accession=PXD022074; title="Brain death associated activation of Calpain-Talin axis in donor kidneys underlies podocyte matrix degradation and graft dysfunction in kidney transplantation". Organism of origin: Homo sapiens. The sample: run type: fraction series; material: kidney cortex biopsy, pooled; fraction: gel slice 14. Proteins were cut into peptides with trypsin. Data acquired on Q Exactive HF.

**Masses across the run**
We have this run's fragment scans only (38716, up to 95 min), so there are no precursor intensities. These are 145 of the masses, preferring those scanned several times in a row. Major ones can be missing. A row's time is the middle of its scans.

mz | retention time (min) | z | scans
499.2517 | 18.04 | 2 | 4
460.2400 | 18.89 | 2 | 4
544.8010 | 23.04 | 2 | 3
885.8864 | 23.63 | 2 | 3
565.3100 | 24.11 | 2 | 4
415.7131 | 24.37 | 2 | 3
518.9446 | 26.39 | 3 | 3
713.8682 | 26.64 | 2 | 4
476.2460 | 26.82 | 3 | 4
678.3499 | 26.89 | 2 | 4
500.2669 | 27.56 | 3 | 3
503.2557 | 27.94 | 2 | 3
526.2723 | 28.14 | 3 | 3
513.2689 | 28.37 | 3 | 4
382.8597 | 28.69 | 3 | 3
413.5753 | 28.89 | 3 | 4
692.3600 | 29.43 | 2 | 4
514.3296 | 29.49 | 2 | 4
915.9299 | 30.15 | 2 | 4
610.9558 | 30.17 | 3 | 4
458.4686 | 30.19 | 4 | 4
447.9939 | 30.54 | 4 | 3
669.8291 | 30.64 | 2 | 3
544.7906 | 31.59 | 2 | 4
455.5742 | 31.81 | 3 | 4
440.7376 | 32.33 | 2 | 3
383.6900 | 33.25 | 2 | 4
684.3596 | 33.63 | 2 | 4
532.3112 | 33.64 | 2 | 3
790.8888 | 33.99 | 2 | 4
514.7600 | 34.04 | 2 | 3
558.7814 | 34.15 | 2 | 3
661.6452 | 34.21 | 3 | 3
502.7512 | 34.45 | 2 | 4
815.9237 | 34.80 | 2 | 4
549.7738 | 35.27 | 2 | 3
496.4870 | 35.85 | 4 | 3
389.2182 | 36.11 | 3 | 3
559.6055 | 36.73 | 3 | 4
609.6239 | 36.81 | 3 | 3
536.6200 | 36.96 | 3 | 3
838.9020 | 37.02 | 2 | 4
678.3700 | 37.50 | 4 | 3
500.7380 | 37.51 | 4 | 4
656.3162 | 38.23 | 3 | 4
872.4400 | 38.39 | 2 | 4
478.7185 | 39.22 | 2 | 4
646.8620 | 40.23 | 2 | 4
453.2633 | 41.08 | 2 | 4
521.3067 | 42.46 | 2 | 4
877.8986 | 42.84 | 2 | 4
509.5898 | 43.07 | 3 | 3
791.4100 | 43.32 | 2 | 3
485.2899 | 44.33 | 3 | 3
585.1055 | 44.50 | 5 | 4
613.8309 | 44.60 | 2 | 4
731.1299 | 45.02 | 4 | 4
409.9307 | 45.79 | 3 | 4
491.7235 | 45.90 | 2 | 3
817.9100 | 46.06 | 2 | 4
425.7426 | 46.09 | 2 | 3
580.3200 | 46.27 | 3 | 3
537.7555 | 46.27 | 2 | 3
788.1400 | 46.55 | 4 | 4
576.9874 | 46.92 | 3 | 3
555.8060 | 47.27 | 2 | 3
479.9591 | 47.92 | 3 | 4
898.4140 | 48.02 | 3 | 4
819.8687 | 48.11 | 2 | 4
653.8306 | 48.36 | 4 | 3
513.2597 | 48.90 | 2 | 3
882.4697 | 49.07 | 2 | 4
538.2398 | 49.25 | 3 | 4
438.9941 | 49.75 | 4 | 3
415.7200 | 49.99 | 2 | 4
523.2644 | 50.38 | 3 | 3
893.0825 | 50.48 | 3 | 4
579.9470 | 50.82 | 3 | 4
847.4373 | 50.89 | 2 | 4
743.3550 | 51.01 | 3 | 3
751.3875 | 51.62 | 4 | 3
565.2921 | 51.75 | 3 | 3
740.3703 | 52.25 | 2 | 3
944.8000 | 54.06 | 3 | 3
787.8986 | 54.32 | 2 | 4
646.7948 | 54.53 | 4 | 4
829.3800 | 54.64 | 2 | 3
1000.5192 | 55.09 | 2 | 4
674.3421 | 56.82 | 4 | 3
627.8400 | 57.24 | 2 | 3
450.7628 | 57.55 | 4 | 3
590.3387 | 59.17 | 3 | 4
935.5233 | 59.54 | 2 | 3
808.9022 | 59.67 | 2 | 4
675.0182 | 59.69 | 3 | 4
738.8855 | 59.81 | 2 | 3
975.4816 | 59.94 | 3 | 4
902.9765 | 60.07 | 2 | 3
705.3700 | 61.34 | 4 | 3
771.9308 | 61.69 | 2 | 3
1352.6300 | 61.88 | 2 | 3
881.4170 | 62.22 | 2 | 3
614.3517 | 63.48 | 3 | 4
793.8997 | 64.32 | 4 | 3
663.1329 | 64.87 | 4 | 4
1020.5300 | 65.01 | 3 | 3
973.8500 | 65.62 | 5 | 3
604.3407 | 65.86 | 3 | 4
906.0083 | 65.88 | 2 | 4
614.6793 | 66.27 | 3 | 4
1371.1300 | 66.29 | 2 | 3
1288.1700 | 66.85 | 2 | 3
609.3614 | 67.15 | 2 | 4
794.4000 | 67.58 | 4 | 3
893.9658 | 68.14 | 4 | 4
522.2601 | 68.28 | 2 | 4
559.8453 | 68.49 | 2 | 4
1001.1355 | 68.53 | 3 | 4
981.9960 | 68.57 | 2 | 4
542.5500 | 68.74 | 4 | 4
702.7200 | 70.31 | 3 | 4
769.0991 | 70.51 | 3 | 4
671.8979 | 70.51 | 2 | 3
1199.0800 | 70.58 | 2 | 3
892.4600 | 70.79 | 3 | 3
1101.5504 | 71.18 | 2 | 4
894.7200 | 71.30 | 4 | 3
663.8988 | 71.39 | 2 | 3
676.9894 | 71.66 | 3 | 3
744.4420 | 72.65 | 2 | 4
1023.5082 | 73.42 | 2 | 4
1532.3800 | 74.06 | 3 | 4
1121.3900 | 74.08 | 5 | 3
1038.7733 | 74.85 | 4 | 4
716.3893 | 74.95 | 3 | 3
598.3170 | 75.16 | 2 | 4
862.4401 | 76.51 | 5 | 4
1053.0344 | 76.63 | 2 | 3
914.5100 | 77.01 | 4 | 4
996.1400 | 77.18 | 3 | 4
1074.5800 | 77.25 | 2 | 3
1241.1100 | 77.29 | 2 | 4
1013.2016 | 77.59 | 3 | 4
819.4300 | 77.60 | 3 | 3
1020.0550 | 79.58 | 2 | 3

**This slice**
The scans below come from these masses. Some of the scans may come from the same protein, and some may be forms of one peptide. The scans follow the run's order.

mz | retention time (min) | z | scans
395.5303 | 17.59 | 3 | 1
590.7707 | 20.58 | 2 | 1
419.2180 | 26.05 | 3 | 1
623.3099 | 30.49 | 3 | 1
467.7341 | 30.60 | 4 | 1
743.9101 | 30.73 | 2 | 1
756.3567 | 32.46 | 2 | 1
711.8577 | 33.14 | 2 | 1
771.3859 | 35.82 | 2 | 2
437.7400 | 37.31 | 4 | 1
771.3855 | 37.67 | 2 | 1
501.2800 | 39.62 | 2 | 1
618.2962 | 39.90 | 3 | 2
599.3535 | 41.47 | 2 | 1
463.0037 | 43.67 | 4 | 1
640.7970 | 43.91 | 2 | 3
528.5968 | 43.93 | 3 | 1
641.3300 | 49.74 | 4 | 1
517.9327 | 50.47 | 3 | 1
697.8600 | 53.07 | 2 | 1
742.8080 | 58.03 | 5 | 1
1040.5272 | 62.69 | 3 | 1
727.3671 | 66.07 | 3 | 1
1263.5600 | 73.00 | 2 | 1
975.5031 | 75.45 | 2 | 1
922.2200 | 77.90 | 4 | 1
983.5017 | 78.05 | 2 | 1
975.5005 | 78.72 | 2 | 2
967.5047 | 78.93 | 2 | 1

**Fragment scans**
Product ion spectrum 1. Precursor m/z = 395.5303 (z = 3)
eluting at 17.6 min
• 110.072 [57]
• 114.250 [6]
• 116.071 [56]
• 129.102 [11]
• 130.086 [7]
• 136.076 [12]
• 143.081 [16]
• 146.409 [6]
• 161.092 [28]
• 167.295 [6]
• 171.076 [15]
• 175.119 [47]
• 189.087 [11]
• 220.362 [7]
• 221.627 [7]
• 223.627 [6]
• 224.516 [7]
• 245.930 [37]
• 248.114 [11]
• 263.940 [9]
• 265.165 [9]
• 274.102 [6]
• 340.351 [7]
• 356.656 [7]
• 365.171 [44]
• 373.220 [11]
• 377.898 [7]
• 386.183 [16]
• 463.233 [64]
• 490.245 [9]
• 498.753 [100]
Rank 1: STASGHDRPTR [0.99]
Protein: BAG family molecular chaperone regulator 1 (BAG1, Q99933)
Assignments:
m/z 175.119: y1
m/z 373.220: y3
m/z 265.165: y4 2+
m/z 463.233: y8 2+
m/z 498.753: y9 2+
m/z 189.087: b2
m/z 171.076: b2-H2O
m/z 161.092: a2
m/z 110.072: imm(H)

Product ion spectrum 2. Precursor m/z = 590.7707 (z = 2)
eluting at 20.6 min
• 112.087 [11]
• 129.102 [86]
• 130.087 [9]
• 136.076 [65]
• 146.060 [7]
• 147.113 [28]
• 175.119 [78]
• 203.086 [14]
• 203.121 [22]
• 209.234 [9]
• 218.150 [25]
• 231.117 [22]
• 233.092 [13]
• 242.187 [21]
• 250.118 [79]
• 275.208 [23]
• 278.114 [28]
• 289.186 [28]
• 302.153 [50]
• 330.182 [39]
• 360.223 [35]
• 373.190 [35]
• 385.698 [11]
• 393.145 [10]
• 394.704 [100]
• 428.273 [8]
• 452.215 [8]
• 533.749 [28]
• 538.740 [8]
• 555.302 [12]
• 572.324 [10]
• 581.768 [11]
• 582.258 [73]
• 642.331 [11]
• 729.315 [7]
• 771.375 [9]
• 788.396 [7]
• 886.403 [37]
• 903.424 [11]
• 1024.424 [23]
Rank 1: NYDESGSPRR [0.99]
Protein: COP9 signalosome complex subunit 2 (COPS2, P61201)
Assignments:
m/z 175.119: y1
m/z 428.273: y3
m/z 572.324: y5
m/z 330.182: y6 2+
m/z 788.396: y7
m/z 394.704: y7 2+
m/z 903.424: y8
m/z 452.215: y8 2+
m/z 533.749: y9 2+
m/z 278.114: b2
m/z 393.145: b3
m/z 555.302: y5-NH3
m/z 642.331: y6-NH3
m/z 771.375: y7-NH3
m/z 385.698: y7-H2O 2+
m/z 886.403: y8-NH3
m/z 250.118: a2
m/z 581.768: precursor-H2O 2+
m/z 582.258: precursor-NH3 2+
m/z 112.087: imm(R-NH3)
m/z 136.076: imm(Y)

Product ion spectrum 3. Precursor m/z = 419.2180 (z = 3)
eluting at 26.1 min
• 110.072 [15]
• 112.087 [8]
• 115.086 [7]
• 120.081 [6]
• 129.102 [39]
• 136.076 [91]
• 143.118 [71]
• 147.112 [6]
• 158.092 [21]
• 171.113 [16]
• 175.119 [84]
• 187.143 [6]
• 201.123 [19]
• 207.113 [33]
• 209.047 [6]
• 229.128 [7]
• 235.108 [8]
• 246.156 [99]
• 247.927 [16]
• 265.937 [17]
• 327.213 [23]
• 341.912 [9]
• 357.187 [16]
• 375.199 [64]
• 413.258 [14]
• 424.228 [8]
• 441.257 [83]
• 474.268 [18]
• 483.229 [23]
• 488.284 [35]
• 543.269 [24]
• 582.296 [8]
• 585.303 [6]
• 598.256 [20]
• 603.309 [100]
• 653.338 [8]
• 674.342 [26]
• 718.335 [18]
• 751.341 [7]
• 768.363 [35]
Rank 1: AVRNPDDLEAR [0.99]
Protein: Hydroxyacid-oxoacid transhydrogenase, mitochondrial (ADHFE1, Q8IWW8)
Assignments:
m/z 175.119: y1
m/z 246.156: y2
m/z 375.199: y3
m/z 488.284: y4
m/z 603.309: y5
m/z 718.335: y6
m/z 543.269: y9 2+
m/z 171.113: b2
m/z 327.213: b3
m/z 441.257: b4
m/z 653.338: b6
m/z 768.363: b7
m/z 158.092: y1-NH3
m/z 229.128: y2-NH3
m/z 357.187: y3-H2O
m/z 585.303: y5-H2O
m/z 424.228: b4-NH3
m/z 751.341: b7-NH3
m/z 143.118: a2
m/z 413.258: a4
m/z 483.229: internal-RNPD
m/z 112.087: imm(R-NH3)

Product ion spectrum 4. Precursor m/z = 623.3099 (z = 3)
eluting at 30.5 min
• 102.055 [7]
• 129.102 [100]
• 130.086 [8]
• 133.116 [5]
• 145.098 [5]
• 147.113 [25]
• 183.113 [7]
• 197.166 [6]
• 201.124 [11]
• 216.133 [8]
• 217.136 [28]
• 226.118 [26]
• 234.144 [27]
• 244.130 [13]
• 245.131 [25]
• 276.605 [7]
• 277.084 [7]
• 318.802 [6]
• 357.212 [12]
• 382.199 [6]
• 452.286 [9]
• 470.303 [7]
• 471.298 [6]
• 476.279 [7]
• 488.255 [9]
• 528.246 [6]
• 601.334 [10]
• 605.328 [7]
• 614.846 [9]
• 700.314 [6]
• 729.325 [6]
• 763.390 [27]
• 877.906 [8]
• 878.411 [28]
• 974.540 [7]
Rank 1: IDKLMIEM[+15.9949]DGTENKSK [0.90] / IDKLM[+15.9949]IEMDGTENKSK [0.10]
These differ only in where the modification sits.
Protein: Alpha-enolase (ENO1, P06733)
Assignments for the leading candidate:
m/z 147.113: y1
m/z 234.144: y2
m/z 476.279: y4
m/z 605.328: y5
m/z 763.390: y7
m/z 382.199: y7 2+
m/z 878.411: y8
m/z 877.906: y15 2+
m/z 357.212: b3
m/z 470.303: b4
m/z 601.334: b5
m/z 129.102: y1-H2O
m/z 130.086: y1-NH3
m/z 216.133: y2-H2O
m/z 452.286: b4-H2O
m/z 201.124: a2
m/z 217.136: internal-LM-CO
m/z 244.130: internal-DK
m/z 245.131: internal-LM
m/z 277.084: internal-EM[+15.9949]
m/z 488.255: internal-DKLM
m/z 102.055: imm(E)

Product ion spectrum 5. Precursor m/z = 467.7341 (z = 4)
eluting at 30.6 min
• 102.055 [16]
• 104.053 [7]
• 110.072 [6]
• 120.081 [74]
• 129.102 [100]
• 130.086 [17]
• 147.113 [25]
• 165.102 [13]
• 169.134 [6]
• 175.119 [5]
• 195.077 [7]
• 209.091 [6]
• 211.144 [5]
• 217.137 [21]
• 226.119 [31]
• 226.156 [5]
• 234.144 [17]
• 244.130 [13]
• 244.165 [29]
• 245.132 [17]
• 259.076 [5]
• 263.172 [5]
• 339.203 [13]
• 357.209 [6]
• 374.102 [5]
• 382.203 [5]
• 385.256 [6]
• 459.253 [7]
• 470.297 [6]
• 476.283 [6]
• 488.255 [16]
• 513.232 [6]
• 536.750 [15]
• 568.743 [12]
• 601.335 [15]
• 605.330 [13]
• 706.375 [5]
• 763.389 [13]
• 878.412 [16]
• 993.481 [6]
Same neutral mass as scan 4, in a different charge state and at about the same time. The peaks in common include that scan's b5, y1, y2, y4, y5, y7, y7 2+ and y8.
Rank 1: IDKLMIEM[+15.9949]DGTENKSK [0.99]
Protein: Alpha-enolase (ENO1, P06733)
Assignments:
m/z 147.113: y1
m/z 234.144: y2
m/z 476.283: y4
m/z 605.330: y5
m/z 706.375: y6
m/z 763.389: y7
m/z 382.203: y7 2+
m/z 878.412: y8
m/z 513.232: y9 2+
m/z 357.209: b3
m/z 470.297: b4
m/z 601.335: b5
m/z 129.102: y1-H2O
m/z 130.086: y1-NH3
m/z 459.253: y4-NH3
m/z 568.743: y10-H2O 2+
m/z 339.203: b3-H2O
m/z 488.255: internal-DKLM
m/z 102.055: imm(E)
m/z 104.053: imm(M)

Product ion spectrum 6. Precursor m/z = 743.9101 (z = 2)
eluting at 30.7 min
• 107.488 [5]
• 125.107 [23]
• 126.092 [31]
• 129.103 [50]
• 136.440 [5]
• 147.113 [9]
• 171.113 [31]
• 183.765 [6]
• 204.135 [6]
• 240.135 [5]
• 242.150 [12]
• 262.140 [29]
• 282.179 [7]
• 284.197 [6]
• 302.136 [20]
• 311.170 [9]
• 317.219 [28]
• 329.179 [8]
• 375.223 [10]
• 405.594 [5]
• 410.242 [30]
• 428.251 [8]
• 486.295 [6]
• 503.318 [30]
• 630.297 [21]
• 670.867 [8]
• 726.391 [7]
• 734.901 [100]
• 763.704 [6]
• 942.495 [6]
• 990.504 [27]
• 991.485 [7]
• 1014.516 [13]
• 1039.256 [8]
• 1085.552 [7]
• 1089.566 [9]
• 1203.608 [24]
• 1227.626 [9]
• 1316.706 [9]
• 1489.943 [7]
Rank 1: [+42.0106]-KLNVTEQEKIDK [0.85]
Protein: Alpha-enolase (ENO1, P06733)
Assignments:
m/z 147.113: y1
m/z 262.140: y2
m/z 375.223: y3
m/z 503.318: y4
m/z 990.504: y8
m/z 1089.566: y9
m/z 1203.608: y10
m/z 1316.706: y11
m/z 171.113: b1
m/z 284.197: b2
m/z 129.103: y1-H2O
m/z 486.295: y4-NH3
m/z 734.901: precursor-H2O 2+
m/z 428.251: internal-LNVT

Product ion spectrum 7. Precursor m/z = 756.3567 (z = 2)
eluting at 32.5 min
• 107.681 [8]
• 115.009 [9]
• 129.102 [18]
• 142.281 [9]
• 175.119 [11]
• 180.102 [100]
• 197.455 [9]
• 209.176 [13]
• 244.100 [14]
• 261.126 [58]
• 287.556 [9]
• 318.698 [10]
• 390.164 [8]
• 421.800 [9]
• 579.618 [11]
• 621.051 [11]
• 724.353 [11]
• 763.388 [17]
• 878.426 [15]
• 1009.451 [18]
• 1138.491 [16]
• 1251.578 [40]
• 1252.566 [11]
Rank 1: LM[+15.9949]IEMDGTENKSK [0.90]
Protein: Alpha-enolase (ENO1, P06733)
Assignments:
m/z 763.388: y7
m/z 878.426: y8
m/z 1009.451: y9
m/z 1138.491: y10
m/z 1251.578: y11
m/z 261.126: b2
m/z 129.102: y1-H2O
m/z 724.353: precursor-CH4SO 2+
m/z 390.164: internal-M[+15.9949]IE

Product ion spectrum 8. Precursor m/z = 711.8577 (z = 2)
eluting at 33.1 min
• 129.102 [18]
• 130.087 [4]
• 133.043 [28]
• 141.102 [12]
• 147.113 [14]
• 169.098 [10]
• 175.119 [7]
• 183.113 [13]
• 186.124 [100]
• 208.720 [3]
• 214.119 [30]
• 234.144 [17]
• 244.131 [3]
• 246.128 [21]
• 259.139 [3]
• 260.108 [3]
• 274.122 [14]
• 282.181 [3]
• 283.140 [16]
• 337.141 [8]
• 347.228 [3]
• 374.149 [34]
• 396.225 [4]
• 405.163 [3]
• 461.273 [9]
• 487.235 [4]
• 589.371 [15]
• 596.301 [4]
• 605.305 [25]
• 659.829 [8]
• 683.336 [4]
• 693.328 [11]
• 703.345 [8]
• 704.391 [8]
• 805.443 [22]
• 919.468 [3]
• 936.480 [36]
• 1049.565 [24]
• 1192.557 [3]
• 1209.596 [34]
Rank 1: NVC[+57.0215]LMTDKNLSK [0.99]
Protein: Hydroxyacid-oxoacid transhydrogenase, mitochondrial (ADHFE1, Q8IWW8)
Assignments:
m/z 147.113: y1
m/z 234.144: y2
m/z 347.228: y3
m/z 461.273: y4
m/z 589.371: y5
m/z 704.391: y6
m/z 805.443: y7
m/z 936.480: y8
m/z 1049.565: y9
m/z 1209.596: y10
m/z 605.305: y10 2+
m/z 214.119: b2
m/z 374.149: b3
m/z 487.235: b4
m/z 129.102: y1-H2O
m/z 130.087: y1-NH3
m/z 919.468: y8-NH3
m/z 1192.557: y10-NH3
m/z 596.301: y10-H2O 2+
m/z 186.124: a2
m/z 703.345: precursor-NH3 2+
m/z 244.131: internal-DK
m/z 246.128: internal-C[+57.0215]L-CO
m/z 260.108: internal-VC[+57.0215]
m/z 274.122: internal-C[+57.0215]L
m/z 405.163: internal-C[+57.0215]LM
m/z 133.043: imm(C(cam))

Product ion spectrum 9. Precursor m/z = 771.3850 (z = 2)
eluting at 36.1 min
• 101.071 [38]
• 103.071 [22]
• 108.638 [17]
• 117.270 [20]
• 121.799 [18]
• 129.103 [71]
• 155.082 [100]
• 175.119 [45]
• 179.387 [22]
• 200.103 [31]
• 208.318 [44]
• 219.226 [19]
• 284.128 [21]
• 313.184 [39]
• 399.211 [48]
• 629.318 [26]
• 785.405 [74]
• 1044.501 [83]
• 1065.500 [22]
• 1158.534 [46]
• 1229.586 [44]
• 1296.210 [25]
Rank 1: LAQANGW[+15.9949]GVMVSHR [0.70]
Protein: Alpha-enolase (ENO1, P06733), if the peptide is right
Assignments:
m/z 175.119: y1
m/z 399.211: y3
m/z 629.318: y5
m/z 785.405: y7
m/z 1158.534: y10
m/z 1229.586: y11
m/z 313.184: b3
m/z 1044.501: b10
m/z 200.103: internal-AQ
m/z 101.071: imm(Q)

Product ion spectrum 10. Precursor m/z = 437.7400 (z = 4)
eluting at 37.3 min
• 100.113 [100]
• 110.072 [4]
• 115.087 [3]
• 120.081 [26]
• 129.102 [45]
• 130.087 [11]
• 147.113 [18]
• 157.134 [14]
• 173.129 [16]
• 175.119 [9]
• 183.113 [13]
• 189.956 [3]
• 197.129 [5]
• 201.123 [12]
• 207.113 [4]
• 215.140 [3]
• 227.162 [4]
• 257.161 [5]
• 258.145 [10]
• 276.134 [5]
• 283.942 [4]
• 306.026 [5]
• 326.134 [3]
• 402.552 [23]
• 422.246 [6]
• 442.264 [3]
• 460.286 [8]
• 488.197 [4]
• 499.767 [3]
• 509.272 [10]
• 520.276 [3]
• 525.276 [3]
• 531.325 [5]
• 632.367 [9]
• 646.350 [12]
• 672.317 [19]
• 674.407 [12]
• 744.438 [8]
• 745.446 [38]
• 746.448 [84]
Rank 1: ALKEDDPKAALSSFQK [0.90]
Protein: COP9 signalosome complex subunit 2 (COPS2, P61201)
Assignments:
m/z 147.113: y1
m/z 422.246: y3
m/z 509.272: y4
m/z 442.264: b4
m/z 672.317: b6
m/z 520.276: b10 2+
m/z 129.102: y1-H2O
m/z 130.087: y1-NH3
m/z 257.161: y2-H2O
m/z 258.145: y2-NH3
m/z 157.134: a2
m/z 488.197: internal-KEDD
m/z 120.081: imm(F)

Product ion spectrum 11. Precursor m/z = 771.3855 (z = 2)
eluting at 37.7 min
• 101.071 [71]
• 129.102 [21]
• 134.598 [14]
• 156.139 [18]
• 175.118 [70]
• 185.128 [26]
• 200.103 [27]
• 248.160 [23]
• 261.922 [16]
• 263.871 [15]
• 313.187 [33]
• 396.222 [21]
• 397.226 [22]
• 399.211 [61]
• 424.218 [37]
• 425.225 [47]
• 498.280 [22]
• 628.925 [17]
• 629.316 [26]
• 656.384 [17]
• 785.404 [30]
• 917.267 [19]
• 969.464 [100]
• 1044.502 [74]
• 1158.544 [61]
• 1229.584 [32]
Rank 1: LAQANGW[+15.9949]GVMVSHR [0.75]
Protein: Alpha-enolase (ENO1, P06733), if the peptide is right
Assignments:
m/z 175.118: y1
m/z 399.211: y3
m/z 498.280: y4
m/z 629.316: y5
m/z 785.404: y7
m/z 1158.544: y10
m/z 1229.584: y11
m/z 185.128: b2
m/z 313.187: b3
m/z 1044.502: b10
m/z 969.464: y8-H2O
m/z 200.103: internal-AQ
m/z 101.071: imm(Q)

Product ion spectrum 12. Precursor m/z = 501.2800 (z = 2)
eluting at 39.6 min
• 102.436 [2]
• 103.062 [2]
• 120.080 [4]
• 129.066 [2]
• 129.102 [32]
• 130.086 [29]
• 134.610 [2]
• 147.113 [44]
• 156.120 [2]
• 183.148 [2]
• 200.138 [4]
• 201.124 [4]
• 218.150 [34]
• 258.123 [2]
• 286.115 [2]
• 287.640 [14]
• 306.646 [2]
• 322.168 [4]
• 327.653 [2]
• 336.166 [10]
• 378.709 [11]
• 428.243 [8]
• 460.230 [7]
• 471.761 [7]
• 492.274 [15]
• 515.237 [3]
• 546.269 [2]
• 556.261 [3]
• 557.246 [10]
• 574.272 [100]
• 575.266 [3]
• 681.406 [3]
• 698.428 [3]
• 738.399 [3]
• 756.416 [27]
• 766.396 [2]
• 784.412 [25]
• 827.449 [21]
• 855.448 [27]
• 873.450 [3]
Rank 1: [+42.0106]-NFRNPLAK [0.90]
Protein: Alpha-enolase (ENO1, P06733)
Assignments:
m/z 147.113: y1
m/z 218.150: y2
m/z 698.428: y6
m/z 460.230: b3
m/z 574.272: b4
m/z 287.640: b4 2+
m/z 336.166: b5 2+
m/z 784.412: b6
m/z 855.448: b7
m/z 129.102: y1-H2O
m/z 130.086: y1-NH3
m/z 200.138: y2-H2O
m/z 201.124: y2-NH3
m/z 681.406: y6-NH3
m/z 286.115: b2-H2O
m/z 556.261: b4-H2O
m/z 557.246: b4-NH3
m/z 327.653: b5-NH3 2+
m/z 766.396: b6-H2O
m/z 129.066: a1
m/z 756.416: a6
m/z 827.449: a7
m/z 492.274: precursor-H2O 2+
m/z 120.080: imm(F)

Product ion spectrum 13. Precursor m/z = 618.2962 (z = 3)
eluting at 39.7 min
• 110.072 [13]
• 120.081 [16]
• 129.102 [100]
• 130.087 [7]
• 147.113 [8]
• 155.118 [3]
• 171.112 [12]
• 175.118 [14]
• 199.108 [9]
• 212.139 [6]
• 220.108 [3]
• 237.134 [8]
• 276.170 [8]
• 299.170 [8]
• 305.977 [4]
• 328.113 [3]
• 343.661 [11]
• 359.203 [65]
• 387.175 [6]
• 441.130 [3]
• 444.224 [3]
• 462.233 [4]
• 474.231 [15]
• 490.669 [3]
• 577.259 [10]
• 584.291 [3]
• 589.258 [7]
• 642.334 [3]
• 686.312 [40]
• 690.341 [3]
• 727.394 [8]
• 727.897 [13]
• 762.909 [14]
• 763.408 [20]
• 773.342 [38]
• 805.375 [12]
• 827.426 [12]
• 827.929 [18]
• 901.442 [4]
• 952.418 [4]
Rank 1: [+26.0157]-SGKYDLDFKSPDDPSR [0.85]
Protein: Alpha-enolase (ENO1, P06733)
Assignments:
m/z 175.118: y1
m/z 359.203: y3
m/z 474.231: y4
m/z 589.258: y5
m/z 686.312: y6
m/z 343.661: y6 2+
m/z 773.342: y7
m/z 387.175: y7 2+
m/z 901.442: y8
m/z 299.170: b3
m/z 462.233: b4
m/z 577.259: b5
m/z 690.341: b6
m/z 805.375: b7
m/z 584.291: b10 2+
m/z 444.224: b4-H2O
m/z 276.170: internal-FK
m/z 328.113: internal-PDD
m/z 120.081: imm(F)

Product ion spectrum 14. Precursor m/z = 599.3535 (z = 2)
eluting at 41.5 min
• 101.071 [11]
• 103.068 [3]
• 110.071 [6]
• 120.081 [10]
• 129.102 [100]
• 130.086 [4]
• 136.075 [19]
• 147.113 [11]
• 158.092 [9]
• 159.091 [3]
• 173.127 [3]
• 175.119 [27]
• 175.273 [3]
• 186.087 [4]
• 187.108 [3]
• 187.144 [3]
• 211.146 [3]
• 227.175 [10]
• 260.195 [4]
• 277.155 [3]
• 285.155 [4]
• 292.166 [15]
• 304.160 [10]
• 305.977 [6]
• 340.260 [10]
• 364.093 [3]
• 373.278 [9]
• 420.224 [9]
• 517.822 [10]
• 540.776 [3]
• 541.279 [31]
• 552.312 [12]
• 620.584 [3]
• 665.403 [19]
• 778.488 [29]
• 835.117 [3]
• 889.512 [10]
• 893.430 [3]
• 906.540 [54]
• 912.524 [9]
Rank 1: YKQLLTYIR [0.99]
Protein: COP9 signalosome complex subunit 2 (COPS2, P61201)
Assignments:
m/z 175.119: y1
m/z 552.312: y4
m/z 665.403: y5
m/z 778.488: y6
m/z 906.540: y7
m/z 517.822: y8 2+
m/z 292.166: b2
m/z 420.224: b3
m/z 158.092: y1-NH3
m/z 889.512: y7-NH3
m/z 227.175: internal-LL
m/z 277.155: internal-YI
m/z 101.071: imm(Q)
m/z 136.075: imm(Y)

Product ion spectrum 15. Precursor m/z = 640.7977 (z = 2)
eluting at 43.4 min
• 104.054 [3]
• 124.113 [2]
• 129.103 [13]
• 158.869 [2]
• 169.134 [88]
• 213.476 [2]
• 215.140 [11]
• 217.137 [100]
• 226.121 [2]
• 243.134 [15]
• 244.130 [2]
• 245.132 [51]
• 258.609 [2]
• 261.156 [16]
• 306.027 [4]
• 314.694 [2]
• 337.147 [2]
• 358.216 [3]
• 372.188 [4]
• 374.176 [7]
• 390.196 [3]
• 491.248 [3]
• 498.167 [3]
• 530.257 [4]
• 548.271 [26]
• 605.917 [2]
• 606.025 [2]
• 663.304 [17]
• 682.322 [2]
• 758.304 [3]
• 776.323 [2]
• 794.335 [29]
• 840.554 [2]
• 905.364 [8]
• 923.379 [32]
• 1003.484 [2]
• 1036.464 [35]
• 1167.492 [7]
Rank 1: LMIEMDGTENK [0.99]
Protein: Alpha-enolase (ENO1, P06733)
Assignments:
m/z 261.156: y2
m/z 390.196: y3
m/z 491.248: y4
m/z 548.271: y5
m/z 794.335: y7
m/z 923.379: y8
m/z 1036.464: y9
m/z 1167.492: y10
m/z 245.132: b2
m/z 358.216: b3
m/z 129.103: y1-H2O
m/z 244.130: y2-NH3
m/z 372.188: y3-H2O
m/z 530.257: y5-H2O
m/z 776.323: y7-H2O
m/z 905.364: y8-H2O
m/z 217.137: a2
m/z 215.140: internal-IE-CO
m/z 243.134: internal-IE
m/z 374.176: internal-MIE
m/z 104.054: imm(M)

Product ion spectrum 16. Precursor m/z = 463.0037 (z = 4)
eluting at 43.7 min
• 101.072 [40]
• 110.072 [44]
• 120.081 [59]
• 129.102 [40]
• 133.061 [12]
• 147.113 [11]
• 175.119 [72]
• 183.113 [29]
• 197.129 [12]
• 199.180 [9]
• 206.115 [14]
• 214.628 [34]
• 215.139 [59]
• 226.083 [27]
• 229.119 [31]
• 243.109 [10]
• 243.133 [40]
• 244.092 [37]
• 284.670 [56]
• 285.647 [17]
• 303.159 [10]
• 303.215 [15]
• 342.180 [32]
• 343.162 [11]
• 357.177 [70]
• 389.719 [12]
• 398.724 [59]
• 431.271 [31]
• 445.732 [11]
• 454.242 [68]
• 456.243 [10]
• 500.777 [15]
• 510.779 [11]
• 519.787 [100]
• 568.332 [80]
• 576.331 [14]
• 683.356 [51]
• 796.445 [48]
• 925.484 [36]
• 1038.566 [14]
Rank 1: IDQVNQLLELDHQKR [0.99]
Protein: COP9 signalosome complex subunit 2 (COPS2, P61201)
Assignments:
m/z 175.119: y1
m/z 303.215: y2
m/z 431.271: y3
m/z 568.332: y4
m/z 284.670: y4 2+
m/z 683.356: y5
m/z 342.180: y5 2+
m/z 796.445: y6
m/z 398.724: y6 2+
m/z 925.484: y7
m/z 1038.566: y8
m/z 519.787: y8 2+
m/z 576.331: y9 2+
m/z 229.119: b2
m/z 357.177: b3
m/z 456.243: b4
m/z 389.719: y6-H2O 2+
m/z 454.242: y7-H2O 2+
m/z 510.779: y8-H2O 2+
m/z 215.139: internal-LE-CO
m/z 243.109: internal-NQ
m/z 243.133: internal-LE
m/z 244.092: internal-DQ
m/z 343.162: internal-DQV
m/z 101.072: imm(Q)
m/z 110.072: imm(H)

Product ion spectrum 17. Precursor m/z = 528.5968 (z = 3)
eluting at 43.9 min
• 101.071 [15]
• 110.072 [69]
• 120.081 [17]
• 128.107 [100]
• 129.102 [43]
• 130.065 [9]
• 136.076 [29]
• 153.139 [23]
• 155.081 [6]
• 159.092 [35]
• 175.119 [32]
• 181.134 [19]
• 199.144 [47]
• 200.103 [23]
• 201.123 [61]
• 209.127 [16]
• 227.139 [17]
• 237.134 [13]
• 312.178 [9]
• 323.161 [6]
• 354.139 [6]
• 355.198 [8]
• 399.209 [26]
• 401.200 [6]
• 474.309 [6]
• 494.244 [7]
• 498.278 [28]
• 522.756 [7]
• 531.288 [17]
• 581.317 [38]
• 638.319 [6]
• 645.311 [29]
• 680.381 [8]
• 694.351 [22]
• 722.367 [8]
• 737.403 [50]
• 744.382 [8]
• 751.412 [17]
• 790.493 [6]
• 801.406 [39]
Rank 1: [+42.0106]-LAQANGWGVM[+15.9949]VSHR [0.85]
Protein: Alpha-enolase (ENO1, P06733)
Assignments:
m/z 175.119: y1
m/z 312.178: y2
m/z 399.209: y3
m/z 498.278: y4
m/z 645.311: y5
m/z 323.161: y5 2+
m/z 744.382: y6
m/z 801.406: y7
m/z 494.244: y8 2+
m/z 522.756: y9 2+
m/z 227.139: b2
m/z 355.198: b3
m/z 581.317: y5-CH4SO
m/z 680.381: y6-CH4SO
m/z 737.403: y7-CH4SO
m/z 209.127: b2-H2O
m/z 128.107: a1
m/z 199.144: a2
m/z 200.103: internal-AQ
m/z 101.071: imm(Q)
m/z 110.072: imm(H)
m/z 159.092: imm(W)

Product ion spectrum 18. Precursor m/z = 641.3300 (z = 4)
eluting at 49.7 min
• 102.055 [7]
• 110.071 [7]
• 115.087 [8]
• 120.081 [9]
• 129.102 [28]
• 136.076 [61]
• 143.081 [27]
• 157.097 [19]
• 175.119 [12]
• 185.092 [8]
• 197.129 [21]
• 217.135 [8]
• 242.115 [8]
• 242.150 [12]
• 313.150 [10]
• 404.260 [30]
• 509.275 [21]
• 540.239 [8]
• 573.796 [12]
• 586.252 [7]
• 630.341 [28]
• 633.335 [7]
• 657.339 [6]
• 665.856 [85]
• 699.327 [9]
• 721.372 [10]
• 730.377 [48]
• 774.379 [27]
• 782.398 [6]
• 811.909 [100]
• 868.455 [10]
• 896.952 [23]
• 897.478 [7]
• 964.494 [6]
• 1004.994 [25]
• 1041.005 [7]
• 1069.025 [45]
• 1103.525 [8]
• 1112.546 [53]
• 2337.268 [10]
Rank 1: AAVPSGAS[+27.9949]TGIYEALELRDNDKTR [0.70] / AAVPSGAST[+27.9949]GIYEALELRDNDKTR [0.20]
These differ only in where the modification sits.
Protein: Alpha-enolase (ENO1, P06733)
Assignments for the leading candidate:
m/z 175.119: y1
m/z 404.260: y3
m/z 633.335: y5
m/z 509.275: y8 2+
m/z 573.796: y9 2+
m/z 630.341: y10 2+
m/z 665.856: y11 2+
m/z 730.377: y12 2+
m/z 811.909: y13 2+
m/z 868.455: y14 2+
m/z 896.952: y15 2+
m/z 1004.994: y17 2+
m/z 1069.025: y19 2+
m/z 1112.546: y20 2+
m/z 774.379: y21 3+
m/z 143.081: b2
m/z 242.150: b3
m/z 1103.525: b12
m/z 657.339: y11-NH3 2+
m/z 721.372: y12-H2O 2+
m/z 115.087: a2
m/z 157.097: internal-PS-CO
m/z 185.092: internal-PS
m/z 197.129: internal-VP
m/z 242.115: internal-PSG
m/z 313.150: internal-PSGA
m/z 102.055: imm(E)
m/z 136.076: imm(Y)

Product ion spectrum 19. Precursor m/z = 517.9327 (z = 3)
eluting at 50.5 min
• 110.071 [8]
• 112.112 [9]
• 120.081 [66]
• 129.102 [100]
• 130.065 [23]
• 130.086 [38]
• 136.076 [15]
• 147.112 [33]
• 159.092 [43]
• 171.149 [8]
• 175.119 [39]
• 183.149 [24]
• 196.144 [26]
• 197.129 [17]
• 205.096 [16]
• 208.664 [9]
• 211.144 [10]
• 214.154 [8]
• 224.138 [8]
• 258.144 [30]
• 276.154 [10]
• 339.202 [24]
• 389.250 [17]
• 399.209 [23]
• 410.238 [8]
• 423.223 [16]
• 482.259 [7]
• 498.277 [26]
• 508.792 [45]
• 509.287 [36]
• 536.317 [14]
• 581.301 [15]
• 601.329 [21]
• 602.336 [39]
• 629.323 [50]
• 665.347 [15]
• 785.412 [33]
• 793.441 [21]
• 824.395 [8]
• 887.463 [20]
Against scan 17, the neutral mass is about 31.99 Da lighter. Recurring here: scan 17's y1, y3 and y4.
Rank 1: [+26.0157]-LAQANGWGVMVSHR [0.90]
Protein: Alpha-enolase (ENO1, P06733)
Assignments:
m/z 175.119: y1
m/z 399.209: y3
m/z 498.277: y4
m/z 629.323: y5
m/z 785.412: y7
m/z 211.144: b2
m/z 339.202: b3
m/z 410.238: b4
m/z 581.301: b6
m/z 824.395: b8
m/z 112.112: a1
m/z 183.149: a2
m/z 110.071: imm(H)
m/z 159.092: imm(W)

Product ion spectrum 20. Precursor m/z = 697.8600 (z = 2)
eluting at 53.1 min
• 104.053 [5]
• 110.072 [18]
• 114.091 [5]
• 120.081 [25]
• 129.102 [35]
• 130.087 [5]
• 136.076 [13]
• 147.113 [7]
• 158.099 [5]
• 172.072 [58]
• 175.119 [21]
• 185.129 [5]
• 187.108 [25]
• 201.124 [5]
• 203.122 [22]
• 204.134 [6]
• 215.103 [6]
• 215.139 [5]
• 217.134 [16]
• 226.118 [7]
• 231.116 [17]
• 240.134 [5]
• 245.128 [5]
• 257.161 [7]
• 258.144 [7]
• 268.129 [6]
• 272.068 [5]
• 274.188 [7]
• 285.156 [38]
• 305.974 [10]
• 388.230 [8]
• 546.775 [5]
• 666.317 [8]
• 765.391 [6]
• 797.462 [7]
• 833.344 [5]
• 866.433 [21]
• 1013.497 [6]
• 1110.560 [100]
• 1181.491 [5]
Rank 1: NGIPFTVYDNVR [0.99]
Protein: Hydroxyacid-oxoacid transhydrogenase, mitochondrial (ADHFE1, Q8IWW8)
Assignments:
m/z 175.119: y1
m/z 274.188: y2
m/z 388.230: y3
m/z 666.317: y5
m/z 765.391: y6
m/z 866.433: y7
m/z 1013.497: y8
m/z 1110.560: y9
m/z 172.072: b2
m/z 285.156: b3
m/z 546.775: y9-H2O 2+
m/z 268.129: b3-NH3
m/z 257.161: a3
m/z 201.124: internal-TV
m/z 217.134: internal-PF-CO
m/z 245.128: internal-PF
m/z 120.081: imm(F)
m/z 136.076: imm(Y)

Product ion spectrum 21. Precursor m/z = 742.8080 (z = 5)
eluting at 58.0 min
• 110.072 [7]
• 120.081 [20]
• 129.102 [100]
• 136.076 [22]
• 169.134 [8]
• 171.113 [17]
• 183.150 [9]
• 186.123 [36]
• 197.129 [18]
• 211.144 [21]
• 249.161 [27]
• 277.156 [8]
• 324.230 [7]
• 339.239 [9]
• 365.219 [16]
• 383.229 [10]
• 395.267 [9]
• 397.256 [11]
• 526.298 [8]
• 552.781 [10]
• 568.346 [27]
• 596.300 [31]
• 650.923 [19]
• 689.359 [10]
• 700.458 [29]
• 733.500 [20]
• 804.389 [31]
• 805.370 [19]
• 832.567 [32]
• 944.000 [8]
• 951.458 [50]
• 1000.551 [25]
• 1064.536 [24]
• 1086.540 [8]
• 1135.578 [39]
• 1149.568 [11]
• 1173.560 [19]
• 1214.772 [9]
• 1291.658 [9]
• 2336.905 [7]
Rank 1: GKPVSVPLKPLIAVPTTSGTGSETTGVAIFDYEHLK [0.90]
Protein: Hydroxyacid-oxoacid transhydrogenase, mitochondrial (ADHFE1, Q8IWW8)
Assignments:
m/z 397.256: y3
m/z 526.298: y4
m/z 689.359: y5
m/z 804.389: y6
m/z 951.458: y7
m/z 1064.536: y8
m/z 1135.578: y9
m/z 1291.658: y11
m/z 186.123: b2
m/z 568.346: b6
m/z 650.923: b13 2+
m/z 700.458: b14 2+
m/z 129.102: y1-H2O
m/z 365.219: b4-NH3
m/z 169.134: internal-PV-CO
m/z 171.113: internal-AV
m/z 183.150: internal-PL-CO
m/z 197.129: internal-PV
m/z 211.144: internal-PL
m/z 324.230: internal-PLI
m/z 339.239: internal-PLK
m/z 383.229: internal-PVSV
m/z 395.267: internal-PLIA
m/z 110.072: imm(H)
m/z 120.081: imm(F)
m/z 136.076: imm(Y)

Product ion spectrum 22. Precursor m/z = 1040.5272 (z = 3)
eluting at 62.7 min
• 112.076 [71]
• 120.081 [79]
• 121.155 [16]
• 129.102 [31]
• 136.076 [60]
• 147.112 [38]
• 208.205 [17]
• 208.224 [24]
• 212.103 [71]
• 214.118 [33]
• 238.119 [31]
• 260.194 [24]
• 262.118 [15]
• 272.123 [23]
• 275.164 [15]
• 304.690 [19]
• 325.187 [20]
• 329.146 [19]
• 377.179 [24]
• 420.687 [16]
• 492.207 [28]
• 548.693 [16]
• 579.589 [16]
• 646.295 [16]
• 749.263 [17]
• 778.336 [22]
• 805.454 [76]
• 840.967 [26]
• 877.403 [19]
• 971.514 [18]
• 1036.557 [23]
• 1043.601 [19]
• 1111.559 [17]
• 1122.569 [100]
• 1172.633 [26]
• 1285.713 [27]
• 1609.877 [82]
Rank 1: [+27.9949]-YGKDATNVGDEGGFAPNILENKEGLELLK [0.35]
Protein: Alpha-enolase (ENO1, P06733), if the peptide is right
Assignments:
m/z 147.112: y1
m/z 260.194: y2
m/z 1043.601: y9
m/z 1172.633: y10
m/z 1285.713: y11
m/z 1609.877: y14
m/z 805.454: y14 2+
m/z 840.967: y15 2+
m/z 971.514: y18 2+
m/z 377.179: b3
m/z 492.207: b4
m/z 778.336: b7
m/z 877.403: b8
m/z 129.102: y1-H2O
m/z 646.295: b6-H2O
m/z 212.103: internal-PN
m/z 214.118: internal-NV
m/z 262.118: internal-GGF
m/z 272.123: internal-VGD
m/z 325.187: internal-PNI
m/z 120.081: imm(F)
m/z 136.076: imm(Y)

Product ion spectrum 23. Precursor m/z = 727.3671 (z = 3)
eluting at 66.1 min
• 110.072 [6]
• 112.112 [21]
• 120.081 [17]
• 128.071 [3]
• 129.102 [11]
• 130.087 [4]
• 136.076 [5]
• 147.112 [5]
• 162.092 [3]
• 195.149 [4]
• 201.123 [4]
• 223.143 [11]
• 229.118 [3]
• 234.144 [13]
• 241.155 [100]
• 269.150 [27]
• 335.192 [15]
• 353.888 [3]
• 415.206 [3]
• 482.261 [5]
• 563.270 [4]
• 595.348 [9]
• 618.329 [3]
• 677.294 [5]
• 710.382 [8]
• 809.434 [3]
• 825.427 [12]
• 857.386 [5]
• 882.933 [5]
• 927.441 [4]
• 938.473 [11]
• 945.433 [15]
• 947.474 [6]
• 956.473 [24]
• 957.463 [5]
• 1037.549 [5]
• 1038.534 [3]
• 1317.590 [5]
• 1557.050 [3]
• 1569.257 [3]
Rank 1: [+26.0157]-EIFDSRGNPTVEVDLFTSK [0.85]
Protein: Alpha-enolase (ENO1, P06733)
Assignments:
m/z 147.112: y1
m/z 234.144: y2
m/z 335.192: y3
m/z 482.261: y4
m/z 595.348: y5
m/z 809.434: y7
m/z 938.473: y8
m/z 1037.549: y9
m/z 618.329: y11 2+
m/z 825.427: y15 2+
m/z 882.933: y16 2+
m/z 956.473: y17 2+
m/z 269.150: b2
m/z 945.433: b8
m/z 129.102: y1-H2O
m/z 130.087: y1-NH3
m/z 947.474: y17-H2O 2+
m/z 927.441: b8-H2O
m/z 563.270: b10-H2O 2+
m/z 128.071: a1
m/z 241.155: a2
m/z 201.123: internal-TV
m/z 229.118: internal-VE
m/z 415.206: internal-SRGN
m/z 120.081: imm(F)

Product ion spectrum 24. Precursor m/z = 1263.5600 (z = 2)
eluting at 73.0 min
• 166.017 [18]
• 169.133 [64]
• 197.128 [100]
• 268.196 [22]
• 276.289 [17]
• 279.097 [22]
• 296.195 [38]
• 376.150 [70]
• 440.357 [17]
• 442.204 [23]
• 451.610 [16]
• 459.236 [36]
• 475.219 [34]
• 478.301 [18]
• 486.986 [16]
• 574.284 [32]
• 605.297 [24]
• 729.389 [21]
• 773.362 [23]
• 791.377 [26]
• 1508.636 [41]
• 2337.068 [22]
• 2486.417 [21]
Rank 1: DYPVVSIEDPFDQDDWGAW[+15.9949]QK [0.35]
Protein: Alpha-enolase (ENO1, P06733), if the peptide is right
Assignments:
m/z 605.297: y5
m/z 791.377: y6
m/z 1508.636: y12
m/z 279.097: b2
m/z 376.150: b3
m/z 475.219: b4
m/z 574.284: b5
m/z 459.236: y3-H2O
m/z 296.195: internal-PVV

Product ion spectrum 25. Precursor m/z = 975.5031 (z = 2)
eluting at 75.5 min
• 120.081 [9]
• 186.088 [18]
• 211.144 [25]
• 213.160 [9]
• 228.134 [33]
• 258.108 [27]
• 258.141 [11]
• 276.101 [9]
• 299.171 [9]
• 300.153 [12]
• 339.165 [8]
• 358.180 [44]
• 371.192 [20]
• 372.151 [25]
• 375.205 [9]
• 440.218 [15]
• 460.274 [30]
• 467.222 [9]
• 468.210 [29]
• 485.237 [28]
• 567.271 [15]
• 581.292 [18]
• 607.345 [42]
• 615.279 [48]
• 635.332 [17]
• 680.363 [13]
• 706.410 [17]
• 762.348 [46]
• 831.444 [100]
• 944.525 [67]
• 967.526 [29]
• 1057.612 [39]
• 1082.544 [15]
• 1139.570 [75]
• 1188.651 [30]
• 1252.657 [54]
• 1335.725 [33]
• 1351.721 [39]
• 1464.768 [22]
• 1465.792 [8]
Rank 1: [+26.0157]-LAM[+15.9949]QEFMILPVGAANFR [0.90]
Protein: Alpha-enolase (ENO1, P06733)
Assignments:
m/z 635.332: y6
m/z 831.444: y8
m/z 944.525: y9
m/z 1057.612: y10
m/z 1188.651: y11
m/z 1335.725: y12
m/z 1464.768: y13
m/z 211.144: b2
m/z 358.180: b3
m/z 615.279: b5
m/z 762.348: b6
m/z 186.088: internal-AN
m/z 228.134: internal-VGA
m/z 258.108: internal-QE
m/z 276.101: internal-M[+15.9949]Q
m/z 299.171: internal-VGAA
m/z 120.081: imm(F)

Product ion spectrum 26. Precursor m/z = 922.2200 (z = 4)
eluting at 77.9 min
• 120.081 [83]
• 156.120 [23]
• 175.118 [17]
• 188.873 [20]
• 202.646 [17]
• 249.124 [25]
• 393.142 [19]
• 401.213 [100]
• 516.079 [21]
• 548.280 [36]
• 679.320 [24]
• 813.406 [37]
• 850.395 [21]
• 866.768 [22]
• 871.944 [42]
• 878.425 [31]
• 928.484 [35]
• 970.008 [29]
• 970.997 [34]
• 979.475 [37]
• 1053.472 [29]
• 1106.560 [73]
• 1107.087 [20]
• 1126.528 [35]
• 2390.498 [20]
Rank 1: DYNVDHPLVPHGLSVVLTSPAVFTFTAQMFPER as its M+1 isotope [0.90]
Protein: Hydroxyacid-oxoacid transhydrogenase, mitochondrial (ADHFE1, Q8IWW8)
Assignments:
m/z 175.118: y1
m/z 401.213: y3
m/z 548.280: y4
m/z 679.320: y5
m/z 878.425: y7
m/z 1126.528: y9
m/z 393.142: b3
m/z 871.944: b16 2+
m/z 928.484: b17 2+
m/z 1106.560: b21 2+
m/z 813.406: b15-H2O 2+
m/z 970.008: b18-H2O 2+
m/z 249.124: internal-FT
m/z 120.081: imm(F)

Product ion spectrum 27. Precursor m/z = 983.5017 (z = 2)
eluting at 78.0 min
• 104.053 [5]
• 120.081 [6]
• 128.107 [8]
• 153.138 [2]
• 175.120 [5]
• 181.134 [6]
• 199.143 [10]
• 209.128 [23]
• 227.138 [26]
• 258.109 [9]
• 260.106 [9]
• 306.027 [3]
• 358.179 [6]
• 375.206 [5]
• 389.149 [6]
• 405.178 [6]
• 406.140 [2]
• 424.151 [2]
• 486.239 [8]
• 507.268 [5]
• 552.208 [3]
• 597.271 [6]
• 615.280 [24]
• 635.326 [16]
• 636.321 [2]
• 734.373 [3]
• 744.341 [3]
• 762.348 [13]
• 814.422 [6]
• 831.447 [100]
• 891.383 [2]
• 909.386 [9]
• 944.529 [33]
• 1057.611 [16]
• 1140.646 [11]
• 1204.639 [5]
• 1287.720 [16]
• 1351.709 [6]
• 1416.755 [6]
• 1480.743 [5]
Compared with scan 25, this peptide measures about 16.00 Da heavier. Shared peaks include that scan's b3, b5, b6, y6, y8, y9 and y10. Shifted by that mass: scan 25's b2 to 227.138, y11 to 1204.639, y12 to 1351.709, y13 to 1480.743.
Rank 1: [+42.0106]-LAMQEFM[+15.9949]ILPVGAANFR [0.85]
Protein: Alpha-enolase (ENO1, P06733)
Assignments:
m/z 175.120: y1
m/z 507.268: y4
m/z 635.326: y6
m/z 831.447: y8
m/z 944.529: y9
m/z 1057.611: y10
m/z 1204.639: y11
m/z 1351.709: y12
m/z 1480.743: y13
m/z 227.138: b2
m/z 358.179: b3
m/z 486.239: b4
m/z 615.280: b5
m/z 762.348: b6
m/z 909.386: b7
m/z 814.422: y8-NH3
m/z 1140.646: y11-CH4SO
m/z 1287.720: y12-CH4SO
m/z 1416.755: y13-CH4SO
m/z 209.128: b2-H2O
m/z 597.271: b5-H2O
m/z 744.341: b6-H2O
m/z 891.383: b7-H2O
m/z 128.107: a1
m/z 199.143: a2
m/z 258.109: internal-QE
m/z 260.106: internal-MQ
m/z 389.149: internal-MQE
m/z 405.178: internal-QEF
m/z 406.140: internal-EFM[+15.9949]-H2O
m/z 424.151: internal-EFM[+15.9949]
m/z 552.208: internal-QEFM[+15.9949]
m/z 104.053: imm(M)
m/z 120.081: imm(F)

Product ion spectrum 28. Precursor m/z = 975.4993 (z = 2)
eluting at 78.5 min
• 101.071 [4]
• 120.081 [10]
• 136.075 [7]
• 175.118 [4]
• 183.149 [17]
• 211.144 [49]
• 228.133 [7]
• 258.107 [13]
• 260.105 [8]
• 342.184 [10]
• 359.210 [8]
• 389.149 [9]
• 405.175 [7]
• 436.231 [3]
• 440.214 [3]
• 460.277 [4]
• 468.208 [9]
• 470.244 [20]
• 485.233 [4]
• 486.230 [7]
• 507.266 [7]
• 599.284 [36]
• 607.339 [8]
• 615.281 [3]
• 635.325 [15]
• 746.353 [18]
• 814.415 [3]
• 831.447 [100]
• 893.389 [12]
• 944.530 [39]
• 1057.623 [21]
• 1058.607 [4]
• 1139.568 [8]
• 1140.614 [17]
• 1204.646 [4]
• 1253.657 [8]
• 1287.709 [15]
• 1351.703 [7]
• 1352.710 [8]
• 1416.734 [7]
The same precursor as scan 25, but 3 min later. A modification may sit on another residue here, which would move the fragments between the two sites. Shared peaks include that scan's b2, y6, y8, y9 and y10.
Rank 1: [+26.0157]-LAMQEFM[+15.9949]ILPVGAANFR [0.90]
Protein: Alpha-enolase (ENO1, P06733)
Assignments:
m/z 175.118: y1
m/z 436.231: y3
m/z 507.266: y4
m/z 635.325: y6
m/z 831.447: y8
m/z 944.530: y9
m/z 1057.623: y10
m/z 1204.646: y11
m/z 211.144: b2
m/z 342.184: b3
m/z 470.244: b4
m/z 599.284: b5
m/z 746.353: b6
m/z 893.389: b7
m/z 814.415: y8-NH3
m/z 183.149: a2
m/z 228.133: internal-VGA
m/z 258.107: internal-QE
m/z 260.105: internal-MQ
m/z 389.149: internal-MQE
m/z 405.175: internal-QEF
m/z 101.071: imm(Q)
m/z 120.081: imm(F)

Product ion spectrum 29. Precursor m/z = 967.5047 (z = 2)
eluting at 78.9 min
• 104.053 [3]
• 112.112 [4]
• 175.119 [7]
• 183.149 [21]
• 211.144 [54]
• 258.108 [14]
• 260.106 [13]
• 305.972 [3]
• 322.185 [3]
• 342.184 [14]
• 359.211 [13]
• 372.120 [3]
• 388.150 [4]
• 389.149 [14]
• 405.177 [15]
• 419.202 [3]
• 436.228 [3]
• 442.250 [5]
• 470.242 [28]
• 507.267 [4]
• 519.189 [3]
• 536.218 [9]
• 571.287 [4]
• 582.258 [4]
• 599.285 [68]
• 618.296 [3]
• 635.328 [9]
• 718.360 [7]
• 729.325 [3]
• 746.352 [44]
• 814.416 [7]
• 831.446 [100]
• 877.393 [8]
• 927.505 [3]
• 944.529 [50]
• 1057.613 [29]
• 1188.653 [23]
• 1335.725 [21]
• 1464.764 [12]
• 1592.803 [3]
Relative to scan 28, the neutral mass is about 15.99 Da lighter. Shared peaks include that scan's b6, y1, y3, y4, y6, y8, y9 and y10. Moved by the same mass: scan 28's b7 to 877.393, y11 to 1188.653.
Rank 1: [+26.0157]-LAMQEFMILPVGAANFR [0.90]
Protein: Alpha-enolase (ENO1, P06733)
Assignments:
m/z 175.119: y1
m/z 322.185: y2
m/z 436.228: y3
m/z 507.267: y4
m/z 635.328: y6
m/z 831.446: y8
m/z 944.529: y9
m/z 1057.613: y10
m/z 1188.653: y11
m/z 1335.725: y12
m/z 1464.764: y13
m/z 211.144: b2
m/z 342.184: b3
m/z 470.242: b4
m/z 599.285: b5
m/z 746.352: b6
m/z 877.393: b7
m/z 419.202: y3-NH3
m/z 618.296: y6-NH3
m/z 814.416: y8-NH3
m/z 927.505: y9-NH3
m/z 582.258: b5-NH3
m/z 729.325: b6-NH3
m/z 112.112: a1
m/z 183.149: a2
m/z 442.250: a4
m/z 571.287: a5
m/z 718.360: a6
m/z 258.108: internal-QE
m/z 260.106: internal-MQ
m/z 389.149: internal-MQE
m/z 405.177: internal-QEF
m/z 536.218: internal-MQEF
m/z 104.053: imm(M)

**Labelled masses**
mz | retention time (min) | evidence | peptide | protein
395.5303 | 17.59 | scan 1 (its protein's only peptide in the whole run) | STASGHDRPTR | BAG1 (rests on one peptide)
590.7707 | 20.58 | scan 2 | NYDESGSPRR | COPS2
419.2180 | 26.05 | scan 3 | AVRNPDDLEAR | ADHFE1
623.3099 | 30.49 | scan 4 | IDKLMIEM[+15.9949]DGTENKSK (site uncertain) | ENO1
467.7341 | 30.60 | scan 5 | IDKLMIEM[+15.9949]DGTENKSK | ENO1
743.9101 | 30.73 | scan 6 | [+42.0106]-KLNVTEQEKIDK | ENO1
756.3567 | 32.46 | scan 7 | LM[+15.9949]IEMDGTENKSK | ENO1
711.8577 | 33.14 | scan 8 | NVC[+57.0215]LMTDKNLSK | ADHFE1
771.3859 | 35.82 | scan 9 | LAQANGW[+15.9949]GVMVSHR (uncertain) | ENO1, if the peptide is right
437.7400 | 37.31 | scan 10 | ALKEDDPKAALSSFQK | COPS2
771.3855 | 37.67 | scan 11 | LAQANGW[+15.9949]GVMVSHR (uncertain) | ENO1, if the peptide is right
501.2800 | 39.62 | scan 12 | [+42.0106]-NFRNPLAK | ENO1
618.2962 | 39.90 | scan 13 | [+26.0157]-SGKYDLDFKSPDDPSR | ENO1
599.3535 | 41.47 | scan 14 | YKQLLTYIR | COPS2
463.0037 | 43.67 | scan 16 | IDQVNQLLELDHQKR | COPS2
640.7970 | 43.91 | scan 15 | LMIEMDGTENK | ENO1
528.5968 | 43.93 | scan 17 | [+42.0106]-LAQANGWGVM[+15.9949]VSHR | ENO1
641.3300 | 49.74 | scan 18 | AAVPSGAS[+27.9949]TGIYEALELRDNDKTR (site uncertain) | ENO1
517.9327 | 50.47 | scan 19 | [+26.0157]-LAQANGWGVMVSHR | ENO1
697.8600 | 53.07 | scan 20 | NGIPFTVYDNVR | ADHFE1
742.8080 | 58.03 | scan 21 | GKPVSVPLKPLIAVPTTSGTGSETTGVAIFDYEHLK | ADHFE1
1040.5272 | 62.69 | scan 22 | [+27.9949]-YGKDATNVGDEGGFAPNILENKEGLELLK (only a guess) | ENO1, if the peptide is right
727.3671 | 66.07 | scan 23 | [+26.0157]-EIFDSRGNPTVEVDLFTSK | ENO1
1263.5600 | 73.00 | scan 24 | DYPVVSIEDPFDQDDWGAW[+15.9949]QK (only a guess) | ENO1, if the peptide is right
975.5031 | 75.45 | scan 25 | [+26.0157]-LAM[+15.9949]QEFMILPVGAANFR | ENO1
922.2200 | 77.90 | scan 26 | DYNVDHPLVPHGLSVVLTSPAVFTFTAQMFPER as its M+1 isotope | ADHFE1
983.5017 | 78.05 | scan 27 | [+42.0106]-LAMQEFM[+15.9949]ILPVGAANFR | ENO1
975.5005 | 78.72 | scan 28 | [+26.0157]-LAMQEFM[+15.9949]ILPVGAANFR | ENO1
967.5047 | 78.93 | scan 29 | [+26.0157]-LAMQEFMILPVGAANFR | ENO1

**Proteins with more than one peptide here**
- Scans 2, 10, 14 and 16: 4 peptides of COP9 signalosome complex subunit 2 (COPS2, P61201). These scans cover residues 41-56, 92-100, 264-273 and 402-416 of its 443 residues.
- Scans 3, 8, 20, 21 and 26: 5 peptides of Hydroxyacid-oxoacid transhydrogenase, mitochondrial (ADHFE1, Q8IWW8). These scans cover residues 75-86, 100-111, 171-206, 297-307 and 347-379 of its 467 residues.
- Scans 4, 5, 6, 7, 12, 13, 15, 17, 18, 19, 23, 25, 27, 28 and 29: 10 peptides of Alpha-enolase (ENO1, P06733). These scans cover residues 10-28, 33-56, 81-105, 163-179, 254-269, 359-372 and 427-434 of its 434 residues. Scans 9, 11, 22 and 24 may belong here too.